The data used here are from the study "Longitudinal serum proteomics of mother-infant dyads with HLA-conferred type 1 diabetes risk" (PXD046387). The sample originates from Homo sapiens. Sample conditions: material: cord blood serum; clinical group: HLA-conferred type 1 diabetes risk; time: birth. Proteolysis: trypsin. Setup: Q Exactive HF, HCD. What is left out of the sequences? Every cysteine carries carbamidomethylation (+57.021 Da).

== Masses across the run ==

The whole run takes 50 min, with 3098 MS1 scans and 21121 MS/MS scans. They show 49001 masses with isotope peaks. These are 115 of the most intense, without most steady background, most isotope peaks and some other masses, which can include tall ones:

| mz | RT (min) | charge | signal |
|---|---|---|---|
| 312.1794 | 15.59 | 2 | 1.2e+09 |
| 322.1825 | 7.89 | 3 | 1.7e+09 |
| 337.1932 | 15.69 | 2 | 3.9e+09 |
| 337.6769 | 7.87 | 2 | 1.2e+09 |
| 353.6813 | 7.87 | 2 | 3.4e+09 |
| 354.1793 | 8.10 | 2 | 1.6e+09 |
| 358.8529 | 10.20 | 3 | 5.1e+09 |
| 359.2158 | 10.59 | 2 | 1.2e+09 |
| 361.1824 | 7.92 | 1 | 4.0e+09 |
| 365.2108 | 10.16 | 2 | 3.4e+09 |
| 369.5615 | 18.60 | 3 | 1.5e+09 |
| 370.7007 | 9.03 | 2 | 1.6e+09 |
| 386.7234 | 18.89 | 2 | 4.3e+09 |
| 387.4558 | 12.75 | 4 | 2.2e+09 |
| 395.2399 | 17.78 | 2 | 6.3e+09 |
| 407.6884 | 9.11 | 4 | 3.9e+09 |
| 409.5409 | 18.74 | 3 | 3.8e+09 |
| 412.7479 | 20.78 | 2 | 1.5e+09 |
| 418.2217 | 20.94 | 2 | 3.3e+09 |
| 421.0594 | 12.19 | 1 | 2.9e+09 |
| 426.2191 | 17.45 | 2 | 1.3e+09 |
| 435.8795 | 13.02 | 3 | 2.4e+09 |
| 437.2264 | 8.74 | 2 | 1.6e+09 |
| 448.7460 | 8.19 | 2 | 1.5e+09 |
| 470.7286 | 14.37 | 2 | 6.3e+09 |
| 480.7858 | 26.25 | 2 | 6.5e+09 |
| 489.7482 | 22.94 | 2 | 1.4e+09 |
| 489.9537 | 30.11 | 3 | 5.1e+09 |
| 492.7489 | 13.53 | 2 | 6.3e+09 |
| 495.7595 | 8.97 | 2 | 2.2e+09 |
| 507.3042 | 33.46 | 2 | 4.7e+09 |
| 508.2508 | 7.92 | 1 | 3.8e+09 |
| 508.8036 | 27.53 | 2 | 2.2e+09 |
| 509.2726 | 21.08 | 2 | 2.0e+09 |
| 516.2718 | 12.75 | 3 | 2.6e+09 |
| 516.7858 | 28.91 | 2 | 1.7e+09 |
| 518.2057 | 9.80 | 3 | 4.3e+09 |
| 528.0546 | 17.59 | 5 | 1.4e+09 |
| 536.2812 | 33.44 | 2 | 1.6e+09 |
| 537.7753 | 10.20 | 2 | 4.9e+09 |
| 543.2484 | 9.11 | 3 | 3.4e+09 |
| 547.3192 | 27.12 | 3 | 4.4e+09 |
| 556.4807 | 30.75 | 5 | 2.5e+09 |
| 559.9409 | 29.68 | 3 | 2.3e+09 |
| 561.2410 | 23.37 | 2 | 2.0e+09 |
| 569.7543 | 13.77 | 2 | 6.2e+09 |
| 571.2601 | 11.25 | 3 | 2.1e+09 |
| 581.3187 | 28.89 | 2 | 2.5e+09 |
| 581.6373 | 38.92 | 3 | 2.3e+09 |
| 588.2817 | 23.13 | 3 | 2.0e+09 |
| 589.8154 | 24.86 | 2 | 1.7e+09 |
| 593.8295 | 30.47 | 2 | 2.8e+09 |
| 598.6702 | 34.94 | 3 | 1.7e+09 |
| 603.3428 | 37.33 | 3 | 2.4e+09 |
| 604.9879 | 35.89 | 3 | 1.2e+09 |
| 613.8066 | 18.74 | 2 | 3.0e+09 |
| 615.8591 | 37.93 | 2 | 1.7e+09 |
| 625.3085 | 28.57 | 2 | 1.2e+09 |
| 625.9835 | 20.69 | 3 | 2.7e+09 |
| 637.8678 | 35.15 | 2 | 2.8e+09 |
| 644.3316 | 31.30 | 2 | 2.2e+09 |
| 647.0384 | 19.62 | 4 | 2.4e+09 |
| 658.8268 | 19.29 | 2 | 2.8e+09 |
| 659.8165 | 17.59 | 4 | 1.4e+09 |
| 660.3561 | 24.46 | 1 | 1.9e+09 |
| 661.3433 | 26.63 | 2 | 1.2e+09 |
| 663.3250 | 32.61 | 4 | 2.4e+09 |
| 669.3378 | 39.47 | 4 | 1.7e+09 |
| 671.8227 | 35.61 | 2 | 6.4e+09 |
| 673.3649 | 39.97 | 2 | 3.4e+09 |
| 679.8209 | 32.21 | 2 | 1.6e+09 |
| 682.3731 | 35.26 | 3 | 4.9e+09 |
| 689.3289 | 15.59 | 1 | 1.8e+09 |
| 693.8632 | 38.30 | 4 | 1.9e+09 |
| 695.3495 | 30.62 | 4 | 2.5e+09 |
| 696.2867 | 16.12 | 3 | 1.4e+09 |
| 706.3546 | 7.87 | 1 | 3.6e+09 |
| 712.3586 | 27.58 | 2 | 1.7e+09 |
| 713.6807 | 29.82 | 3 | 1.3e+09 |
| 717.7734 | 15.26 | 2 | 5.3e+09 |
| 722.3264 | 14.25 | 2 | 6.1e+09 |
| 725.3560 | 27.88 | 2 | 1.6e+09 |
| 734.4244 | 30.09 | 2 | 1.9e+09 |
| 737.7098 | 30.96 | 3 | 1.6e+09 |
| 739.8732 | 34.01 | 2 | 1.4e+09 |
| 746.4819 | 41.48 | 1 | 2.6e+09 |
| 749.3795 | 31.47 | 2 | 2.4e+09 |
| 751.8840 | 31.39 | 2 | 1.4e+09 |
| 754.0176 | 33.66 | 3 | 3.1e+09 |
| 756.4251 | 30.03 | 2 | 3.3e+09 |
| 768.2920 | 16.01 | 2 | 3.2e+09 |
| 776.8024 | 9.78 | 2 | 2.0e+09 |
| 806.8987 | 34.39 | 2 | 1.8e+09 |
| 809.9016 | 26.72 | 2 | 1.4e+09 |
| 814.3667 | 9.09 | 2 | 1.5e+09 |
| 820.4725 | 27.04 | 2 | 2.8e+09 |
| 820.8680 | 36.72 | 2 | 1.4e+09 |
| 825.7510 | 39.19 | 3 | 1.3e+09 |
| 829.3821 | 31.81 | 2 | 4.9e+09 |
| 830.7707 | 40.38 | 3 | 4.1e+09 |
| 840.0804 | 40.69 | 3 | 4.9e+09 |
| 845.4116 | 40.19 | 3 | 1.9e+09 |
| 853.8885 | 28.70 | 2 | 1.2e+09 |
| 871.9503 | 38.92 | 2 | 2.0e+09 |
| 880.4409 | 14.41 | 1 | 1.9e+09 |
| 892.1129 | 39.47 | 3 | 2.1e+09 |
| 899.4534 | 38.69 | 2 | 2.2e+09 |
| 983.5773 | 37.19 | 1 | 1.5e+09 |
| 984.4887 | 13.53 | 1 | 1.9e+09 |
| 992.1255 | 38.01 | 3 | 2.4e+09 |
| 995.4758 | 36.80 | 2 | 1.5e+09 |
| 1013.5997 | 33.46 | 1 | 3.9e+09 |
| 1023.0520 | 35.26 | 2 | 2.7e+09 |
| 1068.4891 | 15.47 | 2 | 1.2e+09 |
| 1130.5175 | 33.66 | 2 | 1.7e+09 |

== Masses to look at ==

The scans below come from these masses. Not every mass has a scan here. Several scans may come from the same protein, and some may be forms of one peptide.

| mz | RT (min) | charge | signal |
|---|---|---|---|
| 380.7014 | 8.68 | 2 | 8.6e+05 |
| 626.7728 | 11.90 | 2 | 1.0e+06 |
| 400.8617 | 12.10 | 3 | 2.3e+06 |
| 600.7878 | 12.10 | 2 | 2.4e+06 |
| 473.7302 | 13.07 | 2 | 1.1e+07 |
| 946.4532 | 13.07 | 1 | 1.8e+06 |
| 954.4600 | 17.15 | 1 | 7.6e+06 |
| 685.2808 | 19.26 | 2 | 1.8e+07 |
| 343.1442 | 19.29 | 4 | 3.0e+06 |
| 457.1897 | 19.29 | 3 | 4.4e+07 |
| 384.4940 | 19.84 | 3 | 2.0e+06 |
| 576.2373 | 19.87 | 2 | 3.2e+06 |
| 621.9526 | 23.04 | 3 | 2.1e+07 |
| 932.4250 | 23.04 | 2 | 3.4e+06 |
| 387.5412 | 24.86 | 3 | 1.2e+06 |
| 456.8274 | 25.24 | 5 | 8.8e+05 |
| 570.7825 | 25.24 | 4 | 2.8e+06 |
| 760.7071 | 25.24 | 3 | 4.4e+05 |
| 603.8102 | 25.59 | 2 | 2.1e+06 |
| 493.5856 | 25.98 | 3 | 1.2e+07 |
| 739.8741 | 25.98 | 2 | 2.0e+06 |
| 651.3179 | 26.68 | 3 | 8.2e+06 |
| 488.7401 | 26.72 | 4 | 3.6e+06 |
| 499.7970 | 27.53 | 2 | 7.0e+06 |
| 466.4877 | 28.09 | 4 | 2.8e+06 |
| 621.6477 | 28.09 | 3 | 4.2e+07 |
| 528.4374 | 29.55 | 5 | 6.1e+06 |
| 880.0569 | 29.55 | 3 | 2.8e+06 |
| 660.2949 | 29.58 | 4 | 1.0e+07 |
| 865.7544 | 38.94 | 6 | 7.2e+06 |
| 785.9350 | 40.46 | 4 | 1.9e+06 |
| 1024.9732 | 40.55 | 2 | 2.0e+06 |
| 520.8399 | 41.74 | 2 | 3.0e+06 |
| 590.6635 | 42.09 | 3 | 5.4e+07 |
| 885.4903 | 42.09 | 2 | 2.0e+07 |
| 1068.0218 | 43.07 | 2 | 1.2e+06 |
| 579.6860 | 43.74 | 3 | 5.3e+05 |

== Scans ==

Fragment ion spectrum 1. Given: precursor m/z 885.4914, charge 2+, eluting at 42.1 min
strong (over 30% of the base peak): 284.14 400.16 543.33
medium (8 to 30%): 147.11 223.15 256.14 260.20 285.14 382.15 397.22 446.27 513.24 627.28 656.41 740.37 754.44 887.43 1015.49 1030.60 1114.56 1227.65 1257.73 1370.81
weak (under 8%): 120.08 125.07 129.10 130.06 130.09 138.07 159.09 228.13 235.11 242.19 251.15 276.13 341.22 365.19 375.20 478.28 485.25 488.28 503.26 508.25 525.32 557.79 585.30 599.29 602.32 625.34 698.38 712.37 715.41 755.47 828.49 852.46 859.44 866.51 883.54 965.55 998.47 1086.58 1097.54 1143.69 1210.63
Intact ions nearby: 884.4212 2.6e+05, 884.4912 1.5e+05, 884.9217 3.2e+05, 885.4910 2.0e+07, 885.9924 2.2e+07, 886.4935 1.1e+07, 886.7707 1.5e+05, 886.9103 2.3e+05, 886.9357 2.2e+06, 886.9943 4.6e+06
ID: DFHINLFQVLPWLK (very strong)
From: Complement factor B (CFB, P00751)
What each peak is: y1 (147.11), y2 (260.20), y3 (446.27), y4 (543.33), y5 (656.41), y6 (755.47), y7 (883.54), y8 (1030.60), y9 (1143.69), y10 (1257.73), y11 (1370.81), y12 2+ (754.44), b3 (400.16), b4 (513.24), b5 (627.28), b6 (740.37), b7 (887.43), b8 (1015.49), b8 2+ (508.25), b9 (1114.56), b9 2+ (557.79), b10 (1227.65), y1-H2O (129.10), y1-NH3 (130.09), y2-H2O (242.19), y4-H2O (525.32), y7-NH3 (866.51), b3-H2O (382.15), b8-NH3 (998.47), b9-NH3 (1097.54), b10-NH3 (1210.63), a2 (235.11), a4 (485.25), a5 (599.29), a6 (712.37), a7 (859.44), int. HI-CO (223.15), int. IN (228.13), int. HI (251.15), int. PW-CO (256.14), int. FQ (276.13), int. PW (284.14), int. FH (285.14), int. INL (341.22), int. HIN (365.19), int. NLF (375.20), int. LPW (397.22), int. HINL (478.28), int. INLF (488.28), int. NLFQ (503.26), immonium F (120.08), immonium W (159.09)

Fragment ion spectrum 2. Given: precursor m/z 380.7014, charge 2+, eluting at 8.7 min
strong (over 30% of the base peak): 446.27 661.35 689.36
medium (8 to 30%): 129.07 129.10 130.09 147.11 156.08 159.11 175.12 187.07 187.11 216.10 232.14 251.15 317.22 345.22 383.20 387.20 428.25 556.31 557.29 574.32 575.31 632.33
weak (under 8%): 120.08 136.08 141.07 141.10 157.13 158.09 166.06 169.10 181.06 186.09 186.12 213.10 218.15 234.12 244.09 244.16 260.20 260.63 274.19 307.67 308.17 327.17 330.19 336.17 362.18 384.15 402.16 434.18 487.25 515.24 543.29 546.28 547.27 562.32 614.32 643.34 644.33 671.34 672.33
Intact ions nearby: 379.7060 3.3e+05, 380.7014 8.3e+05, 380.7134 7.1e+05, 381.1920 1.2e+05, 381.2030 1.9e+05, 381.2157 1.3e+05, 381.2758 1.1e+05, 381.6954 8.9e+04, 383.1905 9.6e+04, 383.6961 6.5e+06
ID: AGGETLGR (very strong)
From: Hemoglobin subunit gamma-2 (HBG2, P69892) (or a close relative)
What each peak is: y1 (175.12), y2 (232.14), y3 (345.22), y4 (446.27), y5 (575.31), y6 (632.33), y7 (689.36), b2 (129.07), b3 (186.09), y4-H2O (428.25), y5-H2O (557.29), y6-H2O (614.32), y6-H2O 2+ (307.67), y7-H2O (671.34), y7-NH3 (672.33), y7-H2O 2+ (336.17), a3 (158.09), int. GGE (244.09)

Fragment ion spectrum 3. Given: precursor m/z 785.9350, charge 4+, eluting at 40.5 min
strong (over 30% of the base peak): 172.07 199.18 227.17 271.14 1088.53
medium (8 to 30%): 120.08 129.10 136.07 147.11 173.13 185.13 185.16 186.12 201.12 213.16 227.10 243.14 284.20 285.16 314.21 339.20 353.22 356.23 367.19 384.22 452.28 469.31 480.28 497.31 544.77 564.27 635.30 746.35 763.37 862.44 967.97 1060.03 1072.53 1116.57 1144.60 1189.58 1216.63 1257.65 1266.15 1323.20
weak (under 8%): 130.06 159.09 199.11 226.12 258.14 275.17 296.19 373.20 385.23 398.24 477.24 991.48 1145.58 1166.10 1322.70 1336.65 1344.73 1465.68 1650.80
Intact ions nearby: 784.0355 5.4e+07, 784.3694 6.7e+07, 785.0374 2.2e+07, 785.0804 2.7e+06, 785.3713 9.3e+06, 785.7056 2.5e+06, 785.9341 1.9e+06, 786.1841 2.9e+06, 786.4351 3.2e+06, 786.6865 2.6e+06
ID: LLGNVLVTVLAIHFGKEFTPEVQASW[Oxidation]QK (strong)
From: Hemoglobin subunit gamma-2 (HBG2, P69892) (or a close relative)
What each peak is: y1 (147.11), y2 (275.17), y3 (477.24), y4 (564.27), y6 (763.37), y7 (862.44), y8 (991.48), y9 (1088.53), y9 2+ (544.77), y10 (1189.58), y11 (1336.65), y12 (1465.68), y14 (1650.80), y16 2+ (967.97), y18 2+ (1060.03), y19 2+ (1116.57), y20 2+ (1166.10), y21 2+ (1216.63), y22 2+ (1266.15), y23 2+ (1322.70), b2 (227.17), b3 (284.20), b4 (398.24), b5 (497.31), y1-H2O (129.10), y2-NH3 (258.14), y6-NH3 (746.35), y22-NH3 2+ (1257.65), b5-NH3 (480.28), a2 (199.18), a5 (469.31), int. GN (172.07), int. VT-CO (173.13), int. LA (185.13), int. VL-CO (185.16), int. GK (186.12), int. TP (199.11), int. VT (201.12), int. VL (213.16), int. PE (227.10), int. GNV (271.14), int. LVT-H2O (296.19), int. LVT (314.21), int. LGNV (384.22), immonium F (120.08), immonium W (159.09), y23 2+ M+1 (1323.20)

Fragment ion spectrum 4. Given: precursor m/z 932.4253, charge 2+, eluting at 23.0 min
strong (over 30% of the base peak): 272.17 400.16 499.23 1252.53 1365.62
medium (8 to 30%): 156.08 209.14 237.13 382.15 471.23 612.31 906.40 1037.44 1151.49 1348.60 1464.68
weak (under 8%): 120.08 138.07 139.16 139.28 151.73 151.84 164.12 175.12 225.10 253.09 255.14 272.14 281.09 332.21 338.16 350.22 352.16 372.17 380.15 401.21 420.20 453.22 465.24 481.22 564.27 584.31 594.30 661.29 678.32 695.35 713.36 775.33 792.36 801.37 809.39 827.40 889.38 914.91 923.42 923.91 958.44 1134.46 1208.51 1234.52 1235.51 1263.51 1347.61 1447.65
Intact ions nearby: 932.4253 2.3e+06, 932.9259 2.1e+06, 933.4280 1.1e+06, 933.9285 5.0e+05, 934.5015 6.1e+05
ID: FDHVITNMNNNYEPR (very strong)
From: Complement C1q subcomponent subunit B (C1QB, P02746)
What each peak is: y1 (175.12), y2 (272.17), y3 (401.21), y4 (564.27), y5 (678.32), y6 (792.36), y7 (906.40), y8 (1037.44), y9 (1151.49), y10 (1252.53), y11 (1365.62), y12 (1464.68), y13 2+ (801.37), b3 (400.16), b4 (499.23), b5 (612.31), b6 (713.36), b7 (827.40), b8 (958.44), y2-NH3 (255.14), y5-NH3 (661.29), y6-NH3 (775.33), y7-NH3 (889.38), y9-NH3 (1134.46), y10-H2O (1234.52), y10-NH3 (1235.51), y11-H2O (1347.61), y11-NH3 (1348.60), y12-NH3 (1447.65), b3-H2O (382.15), b4-H2O (481.22), b5-H2O (594.30), b6-H2O (695.35), b7-H2O (809.39), a3 (372.17), a4 (471.23), a5 (584.31), p-H2O 2+ (923.42), p-NH3 2+ (923.91), int. HV-CO (209.14), int. DH-CO (225.10), int. HV (237.13), int. DH (253.09), int. HVI (350.22), int. DHV (352.16), int. DHVI (465.24), immonium F (120.08)

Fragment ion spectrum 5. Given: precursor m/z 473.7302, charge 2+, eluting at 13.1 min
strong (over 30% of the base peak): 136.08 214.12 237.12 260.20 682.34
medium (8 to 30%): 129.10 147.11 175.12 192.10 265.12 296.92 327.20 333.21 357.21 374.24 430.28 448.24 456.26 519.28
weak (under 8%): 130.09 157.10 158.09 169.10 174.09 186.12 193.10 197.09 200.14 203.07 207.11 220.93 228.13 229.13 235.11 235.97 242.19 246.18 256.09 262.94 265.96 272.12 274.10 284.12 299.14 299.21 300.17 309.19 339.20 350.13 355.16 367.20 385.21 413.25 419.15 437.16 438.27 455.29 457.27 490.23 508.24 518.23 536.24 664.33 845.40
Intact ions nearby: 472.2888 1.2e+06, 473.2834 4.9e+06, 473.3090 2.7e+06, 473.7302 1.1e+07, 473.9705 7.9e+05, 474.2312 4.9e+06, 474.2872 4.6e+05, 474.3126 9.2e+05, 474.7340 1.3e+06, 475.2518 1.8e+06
ID: TYYADSVK (very strong)
From: Immunoglobulin alpha-2 heavy chain (P0DOX2) (or a close relative)
What each peak is: y1 (147.11), y2 (246.18), y3 (333.21), y4 (448.24), y5 (519.28), y6 (682.34), y7 (845.40), b2 (265.12), y1-H2O (129.10), y1-NH3 (130.09), y6-H2O (664.33), a2 (237.12), int. ADS-H2O (256.09), int. ADS (274.10), int. YAD (350.13), int. YADS (437.16), immonium Y (136.08)

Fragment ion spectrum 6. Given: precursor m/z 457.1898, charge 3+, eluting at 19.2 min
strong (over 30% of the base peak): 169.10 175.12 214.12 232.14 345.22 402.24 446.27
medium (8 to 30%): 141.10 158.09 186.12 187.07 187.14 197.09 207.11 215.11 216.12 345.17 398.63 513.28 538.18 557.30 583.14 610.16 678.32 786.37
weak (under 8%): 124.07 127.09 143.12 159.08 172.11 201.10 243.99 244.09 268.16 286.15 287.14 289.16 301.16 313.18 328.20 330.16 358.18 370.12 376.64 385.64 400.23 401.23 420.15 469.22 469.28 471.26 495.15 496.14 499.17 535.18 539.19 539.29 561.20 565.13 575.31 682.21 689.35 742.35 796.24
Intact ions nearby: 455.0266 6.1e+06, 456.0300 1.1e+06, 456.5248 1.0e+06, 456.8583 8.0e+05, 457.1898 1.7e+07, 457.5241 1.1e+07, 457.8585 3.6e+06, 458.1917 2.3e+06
Against scan 2, the neutral mass is about 609.16 Da heavier. The peaks in common include scan 2's y1, y2, y3, y4, y5 and y7.
ID: VNVEDAGGETLGR + an iron(III) ion in place of three protons (+52.911 Da) (site open) (strong)
From: Hemoglobin subunit gamma-2 (HBG2, P69892) (or a close relative)
What each peak is: y1 (175.12), y2 (232.14), y3 (345.22), y4 (446.27), y5 (575.31), y7 (689.35), b2 (214.12), b3 (313.18), b5 (610.16), y1-NH3 (158.09), y2-NH3 (215.11), y3-NH3 (328.20), y5-H2O (557.30), b2-NH3 (197.09), a2 (186.12), int. DA-CO (159.08), int. DA (187.07), int. DAG (244.09)

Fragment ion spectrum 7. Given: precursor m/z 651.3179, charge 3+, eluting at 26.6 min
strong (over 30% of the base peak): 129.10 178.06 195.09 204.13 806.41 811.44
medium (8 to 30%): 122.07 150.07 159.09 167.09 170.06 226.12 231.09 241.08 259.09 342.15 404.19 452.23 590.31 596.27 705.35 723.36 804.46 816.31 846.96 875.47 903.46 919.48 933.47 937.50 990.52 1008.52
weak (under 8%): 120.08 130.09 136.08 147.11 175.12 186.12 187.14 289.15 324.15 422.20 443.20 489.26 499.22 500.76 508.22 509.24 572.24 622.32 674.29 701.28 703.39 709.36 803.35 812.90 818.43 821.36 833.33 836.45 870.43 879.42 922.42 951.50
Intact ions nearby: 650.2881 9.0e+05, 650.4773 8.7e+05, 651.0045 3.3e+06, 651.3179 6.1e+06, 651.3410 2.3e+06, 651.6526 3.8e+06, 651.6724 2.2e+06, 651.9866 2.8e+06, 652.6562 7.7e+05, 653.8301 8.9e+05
ID: GHFTEEDKATITSLW[Dioxidation]GK (strong)
From: Hemoglobin subunit gamma-2 (HBG2, P69892) (or a close relative)
What each peak is: y1 (147.11), y2 (204.13), y3 (422.20), y5 (622.32), y6 (723.36), y7 (836.45), y8 (937.50), y9 (1008.52), y15 2+ (879.42), b2 (195.09), b3 (342.15), b4 (443.20), b5 (572.24), b6 (701.28), b7 (816.31), b9 2+ (508.22), y1-H2O (129.10), y1-NH3 (130.09), y2-H2O (186.12), y3-H2O (404.19), y6-H2O (705.35), y7-H2O (818.43), y8-H2O (919.48), y9-H2O (990.52), y15-H2O 2+ (870.43), b3-H2O (324.15), b9-H2O 2+ (499.22), a2 (167.09), int. TE (231.09), int. EE-H2O (241.08), int. EE (259.09), immonium F (120.08), immonium W (159.09)

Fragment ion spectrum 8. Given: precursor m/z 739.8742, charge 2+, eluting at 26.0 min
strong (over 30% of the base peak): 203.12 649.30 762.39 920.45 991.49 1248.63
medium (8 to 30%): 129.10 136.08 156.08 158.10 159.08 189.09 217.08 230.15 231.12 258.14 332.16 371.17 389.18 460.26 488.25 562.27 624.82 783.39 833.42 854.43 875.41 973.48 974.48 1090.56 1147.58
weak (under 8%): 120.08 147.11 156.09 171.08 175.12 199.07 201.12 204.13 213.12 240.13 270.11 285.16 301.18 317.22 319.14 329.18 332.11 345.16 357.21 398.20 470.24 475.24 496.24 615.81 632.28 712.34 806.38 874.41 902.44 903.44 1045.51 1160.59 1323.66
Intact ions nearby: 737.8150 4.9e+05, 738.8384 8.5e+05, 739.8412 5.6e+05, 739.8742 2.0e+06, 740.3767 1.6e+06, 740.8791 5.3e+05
ID: MVTGVASALSSRYH (very strong)
From: Hemoglobin subunit gamma-2 (HBG2, P69892) (or a close relative)
What each peak is: y1 (156.08), y2 (319.14), y3 (475.24), y4 (562.27), y5 (649.30), y6 (762.39), y7 (833.42), y8 (920.45), y9 (991.49), y9 2+ (496.24), y10 (1090.56), y11 (1147.58), y12 (1248.63), y12 2+ (624.82), b2 (231.12), b3 (332.16), b4 (389.18), b5 (488.25), b12 (1160.59), b13 (1323.66), y5-NH3 (632.28), y8-H2O (902.44), y9-H2O (973.48), y12-H2O 2+ (615.81), b4-H2O (371.17), b5-H2O (470.24), a2 (203.12), int. TG (159.08), int. VT (201.12), int. VTG-H2O (240.13), int. VTG (258.14), int. TGVA (329.18), int. VTGV (357.21), immonium Y (136.08), y8-H2O M+1 (903.44)

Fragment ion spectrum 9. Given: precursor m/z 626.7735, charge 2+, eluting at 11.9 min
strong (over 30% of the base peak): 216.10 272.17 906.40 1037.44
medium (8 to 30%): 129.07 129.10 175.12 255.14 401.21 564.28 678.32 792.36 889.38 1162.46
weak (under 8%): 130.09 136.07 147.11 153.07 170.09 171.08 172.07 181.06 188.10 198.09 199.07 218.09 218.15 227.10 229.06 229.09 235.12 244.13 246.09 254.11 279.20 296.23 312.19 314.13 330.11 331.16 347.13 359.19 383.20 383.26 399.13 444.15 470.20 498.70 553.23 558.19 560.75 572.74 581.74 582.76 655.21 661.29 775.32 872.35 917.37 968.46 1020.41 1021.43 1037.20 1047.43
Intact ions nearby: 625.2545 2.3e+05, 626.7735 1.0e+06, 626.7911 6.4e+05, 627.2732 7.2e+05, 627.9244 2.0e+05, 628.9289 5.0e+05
Relative to scan 4, this peptide measures about 611.30 Da lighter. The peaks in common include scan 4's y1, y2, y3, y4, y5, y6, y7 and y8. Shifted by that mass: that scan's b7 to 216.10 (b2 here), b8 to 347.13 (b3 here).
ID: TNMNNNYEPR (very strong)
From: Complement C1q subcomponent subunit B (C1QB, P02746)
What each peak is: y1 (175.12), y2 (272.17), y3 (401.21), y4 (564.28), y5 (678.32), y6 (792.36), y7 (906.40), y8 (1037.44), b2 (216.10), b3 (347.13), y2-NH3 (255.14), y3-H2O (383.20), y5-NH3 (661.29), y7-NH3 (889.38), y8-NH3 (1020.41), b2-H2O (198.09), b2-NH3 (199.07), b3-NH3 (330.11), b4-NH3 (444.15), b5-NH3 (558.19), a2 (188.10), int. NM-CO (218.09), int. EP (227.10), int. NN (229.09), int. NM (246.09), immonium Y (136.07)

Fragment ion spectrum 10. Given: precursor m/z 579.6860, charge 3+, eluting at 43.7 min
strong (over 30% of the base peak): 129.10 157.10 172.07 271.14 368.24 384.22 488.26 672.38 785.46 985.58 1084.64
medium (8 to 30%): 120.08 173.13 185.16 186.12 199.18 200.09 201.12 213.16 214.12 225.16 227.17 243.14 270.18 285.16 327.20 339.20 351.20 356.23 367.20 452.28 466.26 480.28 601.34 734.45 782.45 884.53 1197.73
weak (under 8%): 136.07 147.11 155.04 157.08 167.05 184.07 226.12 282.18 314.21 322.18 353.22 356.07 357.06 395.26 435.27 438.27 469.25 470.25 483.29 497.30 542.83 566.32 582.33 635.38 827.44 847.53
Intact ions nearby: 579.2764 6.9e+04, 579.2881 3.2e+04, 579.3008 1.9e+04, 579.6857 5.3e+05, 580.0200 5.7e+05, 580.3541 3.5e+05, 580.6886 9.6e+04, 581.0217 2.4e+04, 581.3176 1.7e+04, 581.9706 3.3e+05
ID: [Carbamyl]-LLGNVLVTVLAIHFGK (strong)
From: Hemoglobin subunit gamma-2 (HBG2, P69892) (or a close relative)
What each peak is: y1 (147.11), y3 (351.20), y4 (488.26), y5 (601.34), y6 (672.38), y7 (785.46), y8 (884.53), y9 (985.58), y10 (1084.64), y10 2+ (542.83), y11 (1197.73), b1 (157.10), b2 (270.18), b3 (327.20), y2-H2O (186.12), y4-H2O (470.25), b6-H2O (635.38), a1 (129.10), int. GN (172.07), int. VT-CO (173.13), int. VL-CO (185.16), int. VT (201.12), int. VL (213.16), int. NV (214.12), int. GNV (271.14), int. LVT (314.21), int. AIH (322.18), int. LGNV (384.22), int. LAIH (435.27), immonium F (120.08)

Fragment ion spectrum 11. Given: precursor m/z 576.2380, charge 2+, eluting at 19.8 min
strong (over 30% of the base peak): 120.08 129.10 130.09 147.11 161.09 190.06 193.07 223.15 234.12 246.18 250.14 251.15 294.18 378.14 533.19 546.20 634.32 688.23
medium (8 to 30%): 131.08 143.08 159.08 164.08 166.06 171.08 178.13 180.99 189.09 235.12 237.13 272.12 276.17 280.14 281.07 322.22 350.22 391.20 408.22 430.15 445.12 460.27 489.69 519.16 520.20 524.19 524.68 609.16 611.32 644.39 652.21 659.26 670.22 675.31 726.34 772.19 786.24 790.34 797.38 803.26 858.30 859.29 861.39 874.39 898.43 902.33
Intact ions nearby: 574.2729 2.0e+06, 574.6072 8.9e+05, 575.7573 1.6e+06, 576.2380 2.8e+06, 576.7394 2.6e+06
ID: LHVDPENFK and an iron(III) ion in place of three protons (+52.911 Da), position not fixed by the fragments (strong)
From: Hemoglobin subunit gamma-2 (HBG2, P69892) (or a close relative)
What each peak is: y1 (147.11), y2 (294.18), y3 (408.22), y5 (634.32), b2 (251.15), b3 (350.22), b7 (858.30), y1-H2O (129.10), y1-NH3 (130.09), y2-H2O (276.17), y3-NH3 (391.20), a2 (223.15), a3 (322.22), immonium F (120.08)

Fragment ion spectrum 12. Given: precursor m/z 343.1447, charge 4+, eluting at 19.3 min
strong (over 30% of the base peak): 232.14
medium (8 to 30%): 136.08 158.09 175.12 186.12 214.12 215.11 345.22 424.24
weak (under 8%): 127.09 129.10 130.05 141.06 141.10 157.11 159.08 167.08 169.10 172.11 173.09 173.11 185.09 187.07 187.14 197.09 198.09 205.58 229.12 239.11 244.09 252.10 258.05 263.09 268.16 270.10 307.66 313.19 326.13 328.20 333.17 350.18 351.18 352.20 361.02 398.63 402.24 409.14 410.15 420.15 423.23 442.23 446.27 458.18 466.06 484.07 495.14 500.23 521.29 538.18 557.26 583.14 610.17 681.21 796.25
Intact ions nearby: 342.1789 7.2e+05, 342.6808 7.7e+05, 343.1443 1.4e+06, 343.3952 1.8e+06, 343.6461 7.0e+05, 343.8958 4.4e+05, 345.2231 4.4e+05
Same neutral mass as scan 6, at another charge and at about the same time. A modification may sit on another residue here, which would move the fragments between the two sites. Recurring here: scan 6's b2, b3, b5, y1, y2, y3 and y4.
ID: VNVEDAGGETLGR and an iron(III) ion in place of three protons (+52.911 Da), position not fixed by the fragments (strong)
From: Hemoglobin subunit gamma-2 (HBG2, P69892) (or a close relative)
What each peak is: y1 (175.12), y2 (232.14), y3 (345.22), y3 2+ (173.11), y4 (446.27), b2 (214.12), b3 (313.19), b4 (442.23), b5 (610.17), y1-H2O (157.11), y1-NH3 (158.09), y2-NH3 (215.11), y3-NH3 (328.20), y6-H2O 2+ (307.66), b2-NH3 (197.09), a2 (186.12), int. GE-CO (159.08), int. GE (187.07), int. VE (229.12), int. GGE (244.09)

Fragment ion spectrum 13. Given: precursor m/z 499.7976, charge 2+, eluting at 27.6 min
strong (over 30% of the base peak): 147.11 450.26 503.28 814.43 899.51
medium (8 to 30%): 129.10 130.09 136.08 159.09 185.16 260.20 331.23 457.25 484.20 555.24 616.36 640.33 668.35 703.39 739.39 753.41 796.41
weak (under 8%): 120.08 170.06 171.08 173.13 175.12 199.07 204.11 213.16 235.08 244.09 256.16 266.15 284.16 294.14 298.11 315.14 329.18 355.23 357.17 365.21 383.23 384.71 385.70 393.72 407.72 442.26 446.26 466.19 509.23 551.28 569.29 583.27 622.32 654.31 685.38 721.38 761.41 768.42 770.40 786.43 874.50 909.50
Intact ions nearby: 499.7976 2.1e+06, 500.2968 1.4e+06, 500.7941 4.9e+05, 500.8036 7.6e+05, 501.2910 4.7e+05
ID: VLT[Dehydrated]SLGDAIK (strong)
From: Hemoglobin subunit gamma-2 (HBG2, P69892) (or a close relative)
What each peak is: y1 (147.11), y2 (260.20), y3 (331.23), y4 (446.26), y5 (503.28), y6 (616.36), y7 (703.39), y8 (786.43), y8 2+ (393.72), y9 (899.51), y9 2+ (450.26), b2 (213.16), b4 (383.23), b8 (739.39), y1-H2O (129.10), y1-NH3 (130.09), y7-H2O (685.38), y8-H2O (768.42), y8-H2O 2+ (384.71), b4-H2O (365.21), b8-H2O (721.38), a2 (185.16), a4 (355.23), int. T[Dehydrated]S (171.08), int. GDA (244.09), int. LT[Dehydrated]S-H2O (266.15), int. LT[Dehydrated]S (284.16), int. LGDA (357.17)

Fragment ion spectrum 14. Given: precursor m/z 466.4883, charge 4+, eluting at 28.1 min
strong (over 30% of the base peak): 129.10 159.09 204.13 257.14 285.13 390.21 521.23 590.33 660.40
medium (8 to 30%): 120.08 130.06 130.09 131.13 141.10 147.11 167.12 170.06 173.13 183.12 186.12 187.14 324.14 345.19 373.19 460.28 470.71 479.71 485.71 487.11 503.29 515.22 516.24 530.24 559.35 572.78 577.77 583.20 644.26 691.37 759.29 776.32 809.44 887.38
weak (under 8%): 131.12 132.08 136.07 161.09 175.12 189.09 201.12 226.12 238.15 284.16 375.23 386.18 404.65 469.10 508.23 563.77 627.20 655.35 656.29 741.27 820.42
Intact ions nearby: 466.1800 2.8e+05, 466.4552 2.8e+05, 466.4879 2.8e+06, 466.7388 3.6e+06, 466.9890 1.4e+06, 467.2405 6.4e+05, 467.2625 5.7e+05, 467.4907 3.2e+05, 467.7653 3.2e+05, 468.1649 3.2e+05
ID: HFTEEDKATITSLWGK (very strong)
From: Hemoglobin subunit gamma-2 (HBG2, P69892) (or a close relative)
What each peak is: y1 (147.11), y2 (204.13), y3 (390.21), y4 (503.29), y5 (590.33), y6 (691.37), b2 (285.13), b3 (386.18), b4 (515.22), b5 (644.26), b6 (759.29), b7 (887.38), b8 2+ (479.71), b9 2+ (530.24), y1-H2O (129.10), y1-NH3 (130.09), y2-H2O (186.12), y3-NH3 (373.19), b6-H2O (741.27), b8-H2O 2+ (470.71), b9-H2O 2+ (521.23), b10-H2O 2+ (577.77), a2 (257.14), int. TS-CO (161.09), int. SL-CO (173.13), int. TS (189.09), int. SL (201.12), immonium F (120.08), immonium W (159.09)

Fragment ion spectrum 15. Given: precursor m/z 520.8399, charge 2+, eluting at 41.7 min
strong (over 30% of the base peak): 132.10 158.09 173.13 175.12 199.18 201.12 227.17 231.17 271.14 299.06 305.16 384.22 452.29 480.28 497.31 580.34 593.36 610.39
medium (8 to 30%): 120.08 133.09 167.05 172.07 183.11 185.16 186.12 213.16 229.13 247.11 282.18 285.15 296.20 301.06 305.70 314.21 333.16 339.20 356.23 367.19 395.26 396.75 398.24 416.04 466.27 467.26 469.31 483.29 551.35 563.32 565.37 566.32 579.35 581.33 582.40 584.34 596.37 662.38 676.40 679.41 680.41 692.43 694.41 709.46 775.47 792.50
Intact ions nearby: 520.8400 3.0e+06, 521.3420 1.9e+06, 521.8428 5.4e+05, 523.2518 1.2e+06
Relative to scan 3, the neutral mass is about 2100.05 Da lighter. Recurring here: that scan's b2, b4 and b5.
ID: LLGNVLVTVL (very strong)
From: Hemoglobin subunit gamma-2 (HBG2, P69892) (or a close relative)
What each peak is: y1 (132.10), y2 (231.17), b2 (227.17), b4 (398.24), b5 (497.31), b6 (610.39), b7 (709.46), y2-H2O (213.16), y3-H2O (314.21), b5-NH3 (480.28), b6-NH3 (593.36), b7-NH3 (692.43), b8-H2O (792.50), a2 (199.18), a5 (469.31), a6 (582.40), int. GNV (271.14), int. LGN (285.15), int. LGNV (384.22)

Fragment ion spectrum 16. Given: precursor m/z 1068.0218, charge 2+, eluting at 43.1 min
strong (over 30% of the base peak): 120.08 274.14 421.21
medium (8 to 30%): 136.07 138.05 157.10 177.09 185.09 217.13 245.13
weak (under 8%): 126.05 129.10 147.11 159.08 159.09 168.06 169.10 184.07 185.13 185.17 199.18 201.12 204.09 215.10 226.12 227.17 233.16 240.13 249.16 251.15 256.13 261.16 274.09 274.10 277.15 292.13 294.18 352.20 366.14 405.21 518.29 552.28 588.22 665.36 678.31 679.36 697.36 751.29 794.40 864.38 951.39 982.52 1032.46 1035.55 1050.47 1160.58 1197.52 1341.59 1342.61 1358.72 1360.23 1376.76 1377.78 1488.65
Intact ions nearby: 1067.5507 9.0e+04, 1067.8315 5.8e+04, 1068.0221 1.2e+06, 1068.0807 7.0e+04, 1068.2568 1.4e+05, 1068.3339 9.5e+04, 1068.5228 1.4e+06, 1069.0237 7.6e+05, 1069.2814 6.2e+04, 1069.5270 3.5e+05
ID: IYQGSEADSVFSGFLIFPSA (very strong)
From: Complement C1q subcomponent subunit A (C1QA, P02745)
What each peak is: y2 (177.09), y3 (274.14), y4 (421.21), b2 (277.15), b3 (405.21), b6 (678.31), b8 (864.38), b10 (1050.47), b13 (1341.59), b14 (1488.65), y2-H2O (159.08), y3-H2O (256.13), b10-H2O (1032.46), a2 (249.16), int. PS-CO (157.10), int. PS (185.09), int. LI-CO (199.18), int. FP-CO (217.13), int. LI (227.17), int. FL-CO (233.16), int. FP (245.13), int. FL (261.16), int. GSE (274.10), int. YQ (292.13), immonium F (120.08), immonium Y (136.07)

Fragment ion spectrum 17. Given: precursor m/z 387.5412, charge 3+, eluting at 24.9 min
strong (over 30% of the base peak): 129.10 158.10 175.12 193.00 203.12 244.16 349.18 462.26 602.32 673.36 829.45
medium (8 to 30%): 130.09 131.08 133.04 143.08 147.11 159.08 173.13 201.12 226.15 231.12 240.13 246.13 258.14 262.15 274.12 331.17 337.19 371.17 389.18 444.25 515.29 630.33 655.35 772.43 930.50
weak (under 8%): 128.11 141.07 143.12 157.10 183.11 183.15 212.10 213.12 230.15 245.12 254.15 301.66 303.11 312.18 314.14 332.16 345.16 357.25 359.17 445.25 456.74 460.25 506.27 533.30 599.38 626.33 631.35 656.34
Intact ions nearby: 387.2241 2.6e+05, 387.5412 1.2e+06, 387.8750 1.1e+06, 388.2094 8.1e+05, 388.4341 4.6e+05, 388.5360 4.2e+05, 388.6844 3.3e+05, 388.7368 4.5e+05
Compared with scan 8, this peptide measures about 318.13 Da lighter. Shared peaks include scan 8's b2 and b4. Shifted by that mass, divided by the ion's charge: that scan's y8 to 602.32 (y6 here), y9 to 673.36 (y7 here), y9 2+ to 337.19 (y7 2+ here), y10 to 772.43 (y8 here), y11 to 829.45 (y9 here).
ID: MVTGVAS[Dehydrated]ALSSR (moderate)
From: Hemoglobin subunit gamma-2 (HBG2, P69892) (or a close relative), if the peptide is right
What each peak is: y1 (175.12), y2 (262.15), y3 (349.18), y4 (462.26), y5 (533.30), y6 (602.32), y6 2+ (301.66), y7 (673.36), y7 2+ (337.19), y8 (772.43), y9 (829.45), y10 (930.50), y11 2+ (515.29), b2 (231.12), b4 (389.18), y2-NH3 (245.12), y3-H2O (331.17), y3-NH3 (332.16), y4-H2O (444.25), y7-H2O (655.35), y7-NH3 (656.34), y10-H2O 2+ (456.74), b4-H2O (371.17), a2 (203.12), int. GV-CO (129.10), int. TG-CO (131.08), int. AS[Dehydrated] (141.07), int. GV (157.10), int. TG (159.08), int. VT-CO (173.13), int. VT-H2O (183.11), int. VT (201.12), int. AS[Dehydrated]A (212.10), int. VAS[Dehydrated] (240.13), int. S[Dehydrated]AL (254.15), int. VTG (258.14)

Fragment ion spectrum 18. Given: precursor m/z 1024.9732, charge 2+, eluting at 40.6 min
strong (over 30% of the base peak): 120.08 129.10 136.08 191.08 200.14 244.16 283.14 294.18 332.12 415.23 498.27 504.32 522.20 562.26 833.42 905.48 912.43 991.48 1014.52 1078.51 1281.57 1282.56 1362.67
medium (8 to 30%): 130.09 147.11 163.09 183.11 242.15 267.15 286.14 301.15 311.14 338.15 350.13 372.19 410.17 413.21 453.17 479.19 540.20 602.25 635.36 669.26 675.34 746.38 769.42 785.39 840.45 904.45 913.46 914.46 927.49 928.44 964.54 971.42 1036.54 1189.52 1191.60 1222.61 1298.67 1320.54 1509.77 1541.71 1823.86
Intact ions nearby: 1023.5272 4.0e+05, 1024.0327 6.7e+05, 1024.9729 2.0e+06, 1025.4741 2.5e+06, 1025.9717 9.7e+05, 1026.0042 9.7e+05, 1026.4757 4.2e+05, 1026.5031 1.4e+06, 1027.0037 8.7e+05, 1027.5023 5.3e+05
ID: [Carbamyl]-FFDSFGNLSSASAIM[Oxidation]GNPK (strong)
From: Hemoglobin subunit gamma-2 (HBG2, P69892) (or a close relative)
What each peak is: y1 (147.11), y2 (244.16), y4 (415.23), y5 (562.26), y6 (675.34), y7 (746.38), y8 (833.42), y9 (904.45), y10 (991.48), y11 (1078.51), y12 (1191.60), y14 (1362.67), b1 (191.08), b2 (338.15), b3 (453.17), b4 (540.20), b8 (971.42), y1-H2O (129.10), y1-NH3 (130.09), y5-CH4SO (498.27), y9-CH4SO (840.45), y10-CH4SO (927.49), y11-CH4SO (1014.52), y14-CH4SO (1298.67), b4-H2O (522.20), b5-H2O (669.26), a1 (163.09), int. FDS-H2O (332.12), int. FDS (350.13), int. GNLS (372.19), immonium F (120.08)

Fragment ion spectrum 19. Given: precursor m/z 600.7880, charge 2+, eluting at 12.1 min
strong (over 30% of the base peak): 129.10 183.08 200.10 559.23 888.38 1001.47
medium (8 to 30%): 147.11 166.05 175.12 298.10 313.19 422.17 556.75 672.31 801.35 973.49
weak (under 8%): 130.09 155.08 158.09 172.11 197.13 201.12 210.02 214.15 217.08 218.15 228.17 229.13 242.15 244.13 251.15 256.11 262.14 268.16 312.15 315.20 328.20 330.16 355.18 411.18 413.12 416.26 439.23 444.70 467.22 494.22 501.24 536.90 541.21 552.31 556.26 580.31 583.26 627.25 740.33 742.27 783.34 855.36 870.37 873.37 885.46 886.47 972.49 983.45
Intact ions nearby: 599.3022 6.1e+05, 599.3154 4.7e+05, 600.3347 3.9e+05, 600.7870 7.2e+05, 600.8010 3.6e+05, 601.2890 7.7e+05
ID: AQLSELHCDK (very strong)
From: Hemoglobin subunit gamma-2 (HBG2, P69892) (or a close relative)
What each peak is: y1 (147.11), y2 (262.14), y3 (422.17), y4 (559.23), y5 (672.31), y6 (801.35), y7 (888.38), y7 2+ (444.70), y8 (1001.47), y8 2+ (501.24), b2 (200.10), b3 (313.19), y1-H2O (129.10), y1-NH3 (130.09), y2-H2O (244.13), y4-H2O (541.21), y6-H2O (783.34), y7-H2O (870.37), y8-H2O (983.45), y9-H2O 2+ (556.26), y9-NH3 2+ (556.75), b2-NH3 (183.08), a2 (172.11), int. LS (201.12), int. QL-CO (214.15), int. SE (217.08), int. QL (242.15), int. LH (251.15), int. HC (298.10), int. LSE-H2O (312.15), int. LSE (330.16), int. LHC (411.18), int. HCD (413.12), int. SELH (467.22)

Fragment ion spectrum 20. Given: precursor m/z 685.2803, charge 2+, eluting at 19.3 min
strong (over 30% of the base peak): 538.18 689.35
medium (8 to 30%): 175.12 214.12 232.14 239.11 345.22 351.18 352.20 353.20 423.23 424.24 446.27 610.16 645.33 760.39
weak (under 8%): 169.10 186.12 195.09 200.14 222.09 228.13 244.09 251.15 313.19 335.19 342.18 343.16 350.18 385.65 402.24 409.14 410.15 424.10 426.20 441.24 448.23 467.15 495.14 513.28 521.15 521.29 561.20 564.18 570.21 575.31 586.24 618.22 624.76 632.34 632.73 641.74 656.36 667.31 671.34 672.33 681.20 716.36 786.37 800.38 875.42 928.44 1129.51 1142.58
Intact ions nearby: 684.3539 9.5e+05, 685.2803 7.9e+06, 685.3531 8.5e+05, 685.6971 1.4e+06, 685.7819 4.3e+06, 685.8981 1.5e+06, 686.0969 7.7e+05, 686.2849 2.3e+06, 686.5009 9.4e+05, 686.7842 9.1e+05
Same neutral mass as scan 6, in a different charge state and at about the same time. Shared peaks include scan 6's b3, b5, y1, y2, y3, y4, y5 and y7.
ID: VNVEDAGGETLGR with an iron(III) ion in place of three protons (+52.911 Da); the site is not settled (strong)
From: Hemoglobin subunit gamma-2 (HBG2, P69892) (or a close relative)
What each peak is: y1 (175.12), y2 (232.14), y3 (345.22), y4 (446.27), y5 (575.31), y6 (632.34), y7 (689.35), y8 (760.39), y9 (875.42), b2 (214.12), b3 (313.19), b4 (495.14), b5 (610.16), b6 (681.20), y7-H2O (671.34), y7-NH3 (672.33), y11-NH3 2+ (570.21), a2 (186.12), a4 (467.15), int. DAG (244.09)

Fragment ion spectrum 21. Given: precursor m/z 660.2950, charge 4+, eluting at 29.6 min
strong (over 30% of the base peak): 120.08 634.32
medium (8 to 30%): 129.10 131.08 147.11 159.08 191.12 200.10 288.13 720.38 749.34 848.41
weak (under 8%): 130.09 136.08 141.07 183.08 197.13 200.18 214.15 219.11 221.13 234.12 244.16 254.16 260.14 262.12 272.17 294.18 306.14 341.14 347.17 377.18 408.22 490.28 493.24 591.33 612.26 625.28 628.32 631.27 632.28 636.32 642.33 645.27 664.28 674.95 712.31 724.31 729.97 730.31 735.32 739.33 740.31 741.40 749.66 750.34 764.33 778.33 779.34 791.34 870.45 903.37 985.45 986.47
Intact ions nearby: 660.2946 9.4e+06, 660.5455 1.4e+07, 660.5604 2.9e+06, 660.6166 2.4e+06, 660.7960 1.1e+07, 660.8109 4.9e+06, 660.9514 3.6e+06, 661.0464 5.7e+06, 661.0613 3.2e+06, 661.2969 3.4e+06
Compared with scan 11, this peptide measures about 1486.69 Da heavier. The peaks in common include that scan's y1, y2, y3 and y5.
ID: GTFAQLSELHCDKLHVDPENFK with an iron(III) ion in place of three protons (+52.911 Da); the site is not settled (strong)
From: Hemoglobin subunit gamma-2 (HBG2, P69892) (or a close relative)
What each peak is: y1 (147.11), y2 (294.18), y3 (408.22), y5 (634.32), y6 (749.34), y7 (848.41), y8 2+ (493.24), y15 3+ (645.27), b2 (159.08), b3 (306.14), b4 (377.18), y1-H2O (129.10), y1-NH3 (130.09), b2-H2O (141.07), b3-H2O (288.13), a2 (131.08), int. FA-CO (191.12), int. AQ (200.10), int. FA (219.11), int. NF-CO (234.12), int. NF (262.12), int. PEN (341.14), int. FAQ (347.17), immonium F (120.08)

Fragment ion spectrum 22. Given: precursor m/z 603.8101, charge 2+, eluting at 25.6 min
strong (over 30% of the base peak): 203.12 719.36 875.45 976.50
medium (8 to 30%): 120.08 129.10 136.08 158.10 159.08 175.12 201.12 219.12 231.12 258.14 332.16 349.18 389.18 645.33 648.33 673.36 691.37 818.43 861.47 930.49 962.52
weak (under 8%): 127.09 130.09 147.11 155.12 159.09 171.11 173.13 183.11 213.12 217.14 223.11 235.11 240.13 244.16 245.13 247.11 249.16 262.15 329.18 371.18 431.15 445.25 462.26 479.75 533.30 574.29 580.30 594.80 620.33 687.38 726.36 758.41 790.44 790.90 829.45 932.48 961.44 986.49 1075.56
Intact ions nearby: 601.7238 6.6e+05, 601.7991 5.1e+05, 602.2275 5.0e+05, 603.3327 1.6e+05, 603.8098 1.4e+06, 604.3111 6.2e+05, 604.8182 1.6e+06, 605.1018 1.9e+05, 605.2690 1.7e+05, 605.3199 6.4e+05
Compared with scan 8, the neutral mass is about 272.13 Da lighter. Shared peaks include that scan's b2, b3 and b4. Shifted by that mass: that scan's y8 to 648.33 (y6 here), y9 to 719.36 (y7 here), y10 to 818.43 (y8 here), y11 to 875.45 (y9 here), y12 to 976.50 (y10 here).
ID: MVTGVAS[Formyl]ALSSR (strong)
From: Hemoglobin subunit gamma-2 (HBG2, P69892) (or a close relative)
What each peak is: y1 (175.12), y2 (262.15), y3 (349.18), y4 (462.26), y5 (533.30), y6 (648.33), y7 (719.36), y8 (818.43), y9 (875.45), y10 (976.50), y11 (1075.56), b2 (231.12), b3 (332.16), b4 (389.18), y2-NH3 (245.13), y10-H2O 2+ (479.75), b4-H2O (371.18), a2 (203.12), p-H2O 2+ (594.80), int. TG (159.08), int. VA (171.11), int. VT-CO (173.13), int. VT-H2O (183.11), int. VT (201.12), int. VTG-H2O (240.13), int. VTG (258.14)

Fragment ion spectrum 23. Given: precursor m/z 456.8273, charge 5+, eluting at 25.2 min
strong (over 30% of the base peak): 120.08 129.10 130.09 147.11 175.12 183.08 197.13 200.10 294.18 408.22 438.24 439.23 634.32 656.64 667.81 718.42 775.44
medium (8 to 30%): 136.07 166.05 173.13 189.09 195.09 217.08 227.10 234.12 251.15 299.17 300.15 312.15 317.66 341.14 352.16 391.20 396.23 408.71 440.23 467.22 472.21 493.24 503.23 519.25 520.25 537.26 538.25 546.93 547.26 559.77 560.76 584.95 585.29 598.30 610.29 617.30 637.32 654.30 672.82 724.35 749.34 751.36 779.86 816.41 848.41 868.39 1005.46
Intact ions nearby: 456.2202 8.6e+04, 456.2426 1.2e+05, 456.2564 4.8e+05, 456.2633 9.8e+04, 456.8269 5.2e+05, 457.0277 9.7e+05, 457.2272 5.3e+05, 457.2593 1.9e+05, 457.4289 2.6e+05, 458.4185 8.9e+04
Compared with scan 21, this peptide measures about 358.05 Da lighter. The peaks in common include scan 21's y1, y2, y3, y5, y6, y7 and y8 2+.
ID: AQLSELHCDKLHVDPENFK (very strong)
From: Hemoglobin subunit gamma-2 (HBG2, P69892) (or a close relative)
What each peak is: y1 (147.11), y2 (294.18), y3 (408.22), y4 (537.26), y5 (634.32), y5 2+ (317.66), y6 (749.34), y7 (848.41), y8 2+ (493.24), y12 2+ (751.36), y13 3+ (546.93), y16 3+ (656.64), b2 (200.10), y1-H2O (129.10), y1-NH3 (130.09), y3-NH3 (391.20), y4-H2O (519.25), b2-NH3 (183.08), int. VDP (312.15), int. PEN (341.14), int. HVD (352.16), int. SELH (467.22), immonium F (120.08), y13 3+ M+1 (547.26)

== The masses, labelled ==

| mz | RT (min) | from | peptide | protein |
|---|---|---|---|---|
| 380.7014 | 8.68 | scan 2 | AGGETLGR | HBG2 (or a close relative) |
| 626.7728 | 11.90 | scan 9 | TNMNNNYEPR | C1QB |
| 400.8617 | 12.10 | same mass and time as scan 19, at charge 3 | AQLSELHCDK | HBG2 (or a close relative) |
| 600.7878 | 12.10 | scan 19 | AQLSELHCDK | HBG2 (or a close relative) |
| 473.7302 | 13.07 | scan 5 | TYYADSVK | Immunoglobulin alpha-2 heavy chain (P0DOX2) (or a close relative) |
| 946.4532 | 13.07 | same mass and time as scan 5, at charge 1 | TYYADSVK | Immunoglobulin alpha-2 heavy chain (P0DOX2) (or a close relative) |
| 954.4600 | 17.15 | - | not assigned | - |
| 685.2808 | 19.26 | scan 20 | VNVEDAGGETLGR + an iron(III) ion in place of three protons (+52.911 Da) (site open) | HBG2 (or a close relative) |
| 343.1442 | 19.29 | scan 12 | VNVEDAGGETLGR with an iron(III) ion in place of three protons (+52.911 Da); the site is not settled | HBG2 (or a close relative) |
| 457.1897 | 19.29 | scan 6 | VNVEDAGGETLGR with an iron(III) ion in place of three protons (+52.911 Da); the site is not settled | HBG2 (or a close relative) |
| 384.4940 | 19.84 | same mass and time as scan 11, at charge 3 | LHVDPENFK and an iron(III) ion in place of three protons (+52.911 Da), position not fixed by the fragments | HBG2 (or a close relative) |
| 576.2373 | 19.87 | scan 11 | LHVDPENFK, carrying an iron(III) ion in place of three protons (+52.911 Da) at an undetermined site | HBG2 (or a close relative) |
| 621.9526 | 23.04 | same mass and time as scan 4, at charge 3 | FDHVITNMNNNYEPR | C1QB |
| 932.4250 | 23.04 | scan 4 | FDHVITNMNNNYEPR | C1QB |
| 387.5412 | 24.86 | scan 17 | MVTGVAS[Dehydrated]ALSSR (uncertain) | HBG2 (or a close relative), if the peptide is right |
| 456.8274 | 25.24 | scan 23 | AQLSELHCDKLHVDPENFK | HBG2 (or a close relative) |
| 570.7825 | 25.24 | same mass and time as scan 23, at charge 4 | AQLSELHCDKLHVDPENFK | HBG2 (or a close relative) |
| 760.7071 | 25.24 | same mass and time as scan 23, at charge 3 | AQLSELHCDKLHVDPENFK | HBG2 (or a close relative) |
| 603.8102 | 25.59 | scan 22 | MVTGVAS[Formyl]ALSSR | HBG2 (or a close relative) |
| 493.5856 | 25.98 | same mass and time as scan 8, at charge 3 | MVTGVASALSSRYH | HBG2 (or a close relative) |
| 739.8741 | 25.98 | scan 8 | MVTGVASALSSRYH | HBG2 (or a close relative) |
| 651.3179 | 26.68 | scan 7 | GHFTEEDKATITSLW[Dioxidation]GK | HBG2 (or a close relative) |
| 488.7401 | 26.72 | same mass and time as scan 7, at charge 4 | GHFTEEDKATITSLW[Dioxidation]GK | HBG2 (or a close relative) |
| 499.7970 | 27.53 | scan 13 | VLT[Dehydrated]SLGDAIK | HBG2 (or a close relative) |
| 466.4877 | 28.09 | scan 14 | HFTEEDKATITSLWGK | HBG2 (or a close relative) |
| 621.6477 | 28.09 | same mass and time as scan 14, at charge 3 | HFTEEDKATITSLWGK | HBG2 (or a close relative) |
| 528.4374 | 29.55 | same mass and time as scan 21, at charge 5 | GTFAQLSELHCDKLHVDPENFK and an iron(III) ion in place of three protons (+52.911 Da), position not fixed by the fragments | HBG2 (or a close relative) |
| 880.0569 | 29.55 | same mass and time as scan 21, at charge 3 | GTFAQLSELHCDKLHVDPENFK, carrying an iron(III) ion in place of three protons (+52.911 Da) at an undetermined site | HBG2 (or a close relative) |
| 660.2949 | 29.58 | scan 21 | GTFAQLSELHCDKLHVDPENFK with an iron(III) ion in place of three protons (+52.911 Da) (unlocalised) | HBG2 (or a close relative) |
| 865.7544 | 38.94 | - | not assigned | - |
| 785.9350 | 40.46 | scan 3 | LLGNVLVTVLAIHFGKEFTPEVQASW[Oxidation]QK | HBG2 (or a close relative) |
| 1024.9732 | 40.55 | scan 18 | [Carbamyl]-FFDSFGNLSSASAIM[Oxidation]GNPK | HBG2 (or a close relative) |
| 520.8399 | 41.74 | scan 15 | LLGNVLVTVL | HBG2 (or a close relative) |
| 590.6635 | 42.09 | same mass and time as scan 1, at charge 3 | DFHINLFQVLPWLK | CFB |
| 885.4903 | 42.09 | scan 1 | DFHINLFQVLPWLK | CFB |
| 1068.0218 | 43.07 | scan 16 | IYQGSEADSVFSGFLIFPSA | C1QA |
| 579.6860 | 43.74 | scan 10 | [Carbamyl]-LLGNVLVTVLAIHFGK | HBG2 (or a close relative) |

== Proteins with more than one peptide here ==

- Scans 2, 3, 6, 7, 8, 10, 11, 12, 13, 14, 15, 18, 19, 20, 21, 22 and 23: 15 peptides of Hemoglobin subunit gamma-2 (HBG2, P69892). These scans cover residues 2-31, 42-60, 68-77 and 84-147 of its 147 residues. 12 of the peptides could also come from a close relative. Scan 17 may belong here too.
- Scans 4 and 9: 2 peptides of Complement C1q subcomponent subunit B (C1QB, P02746). These scans cover residues 142-156 of its 253 residues.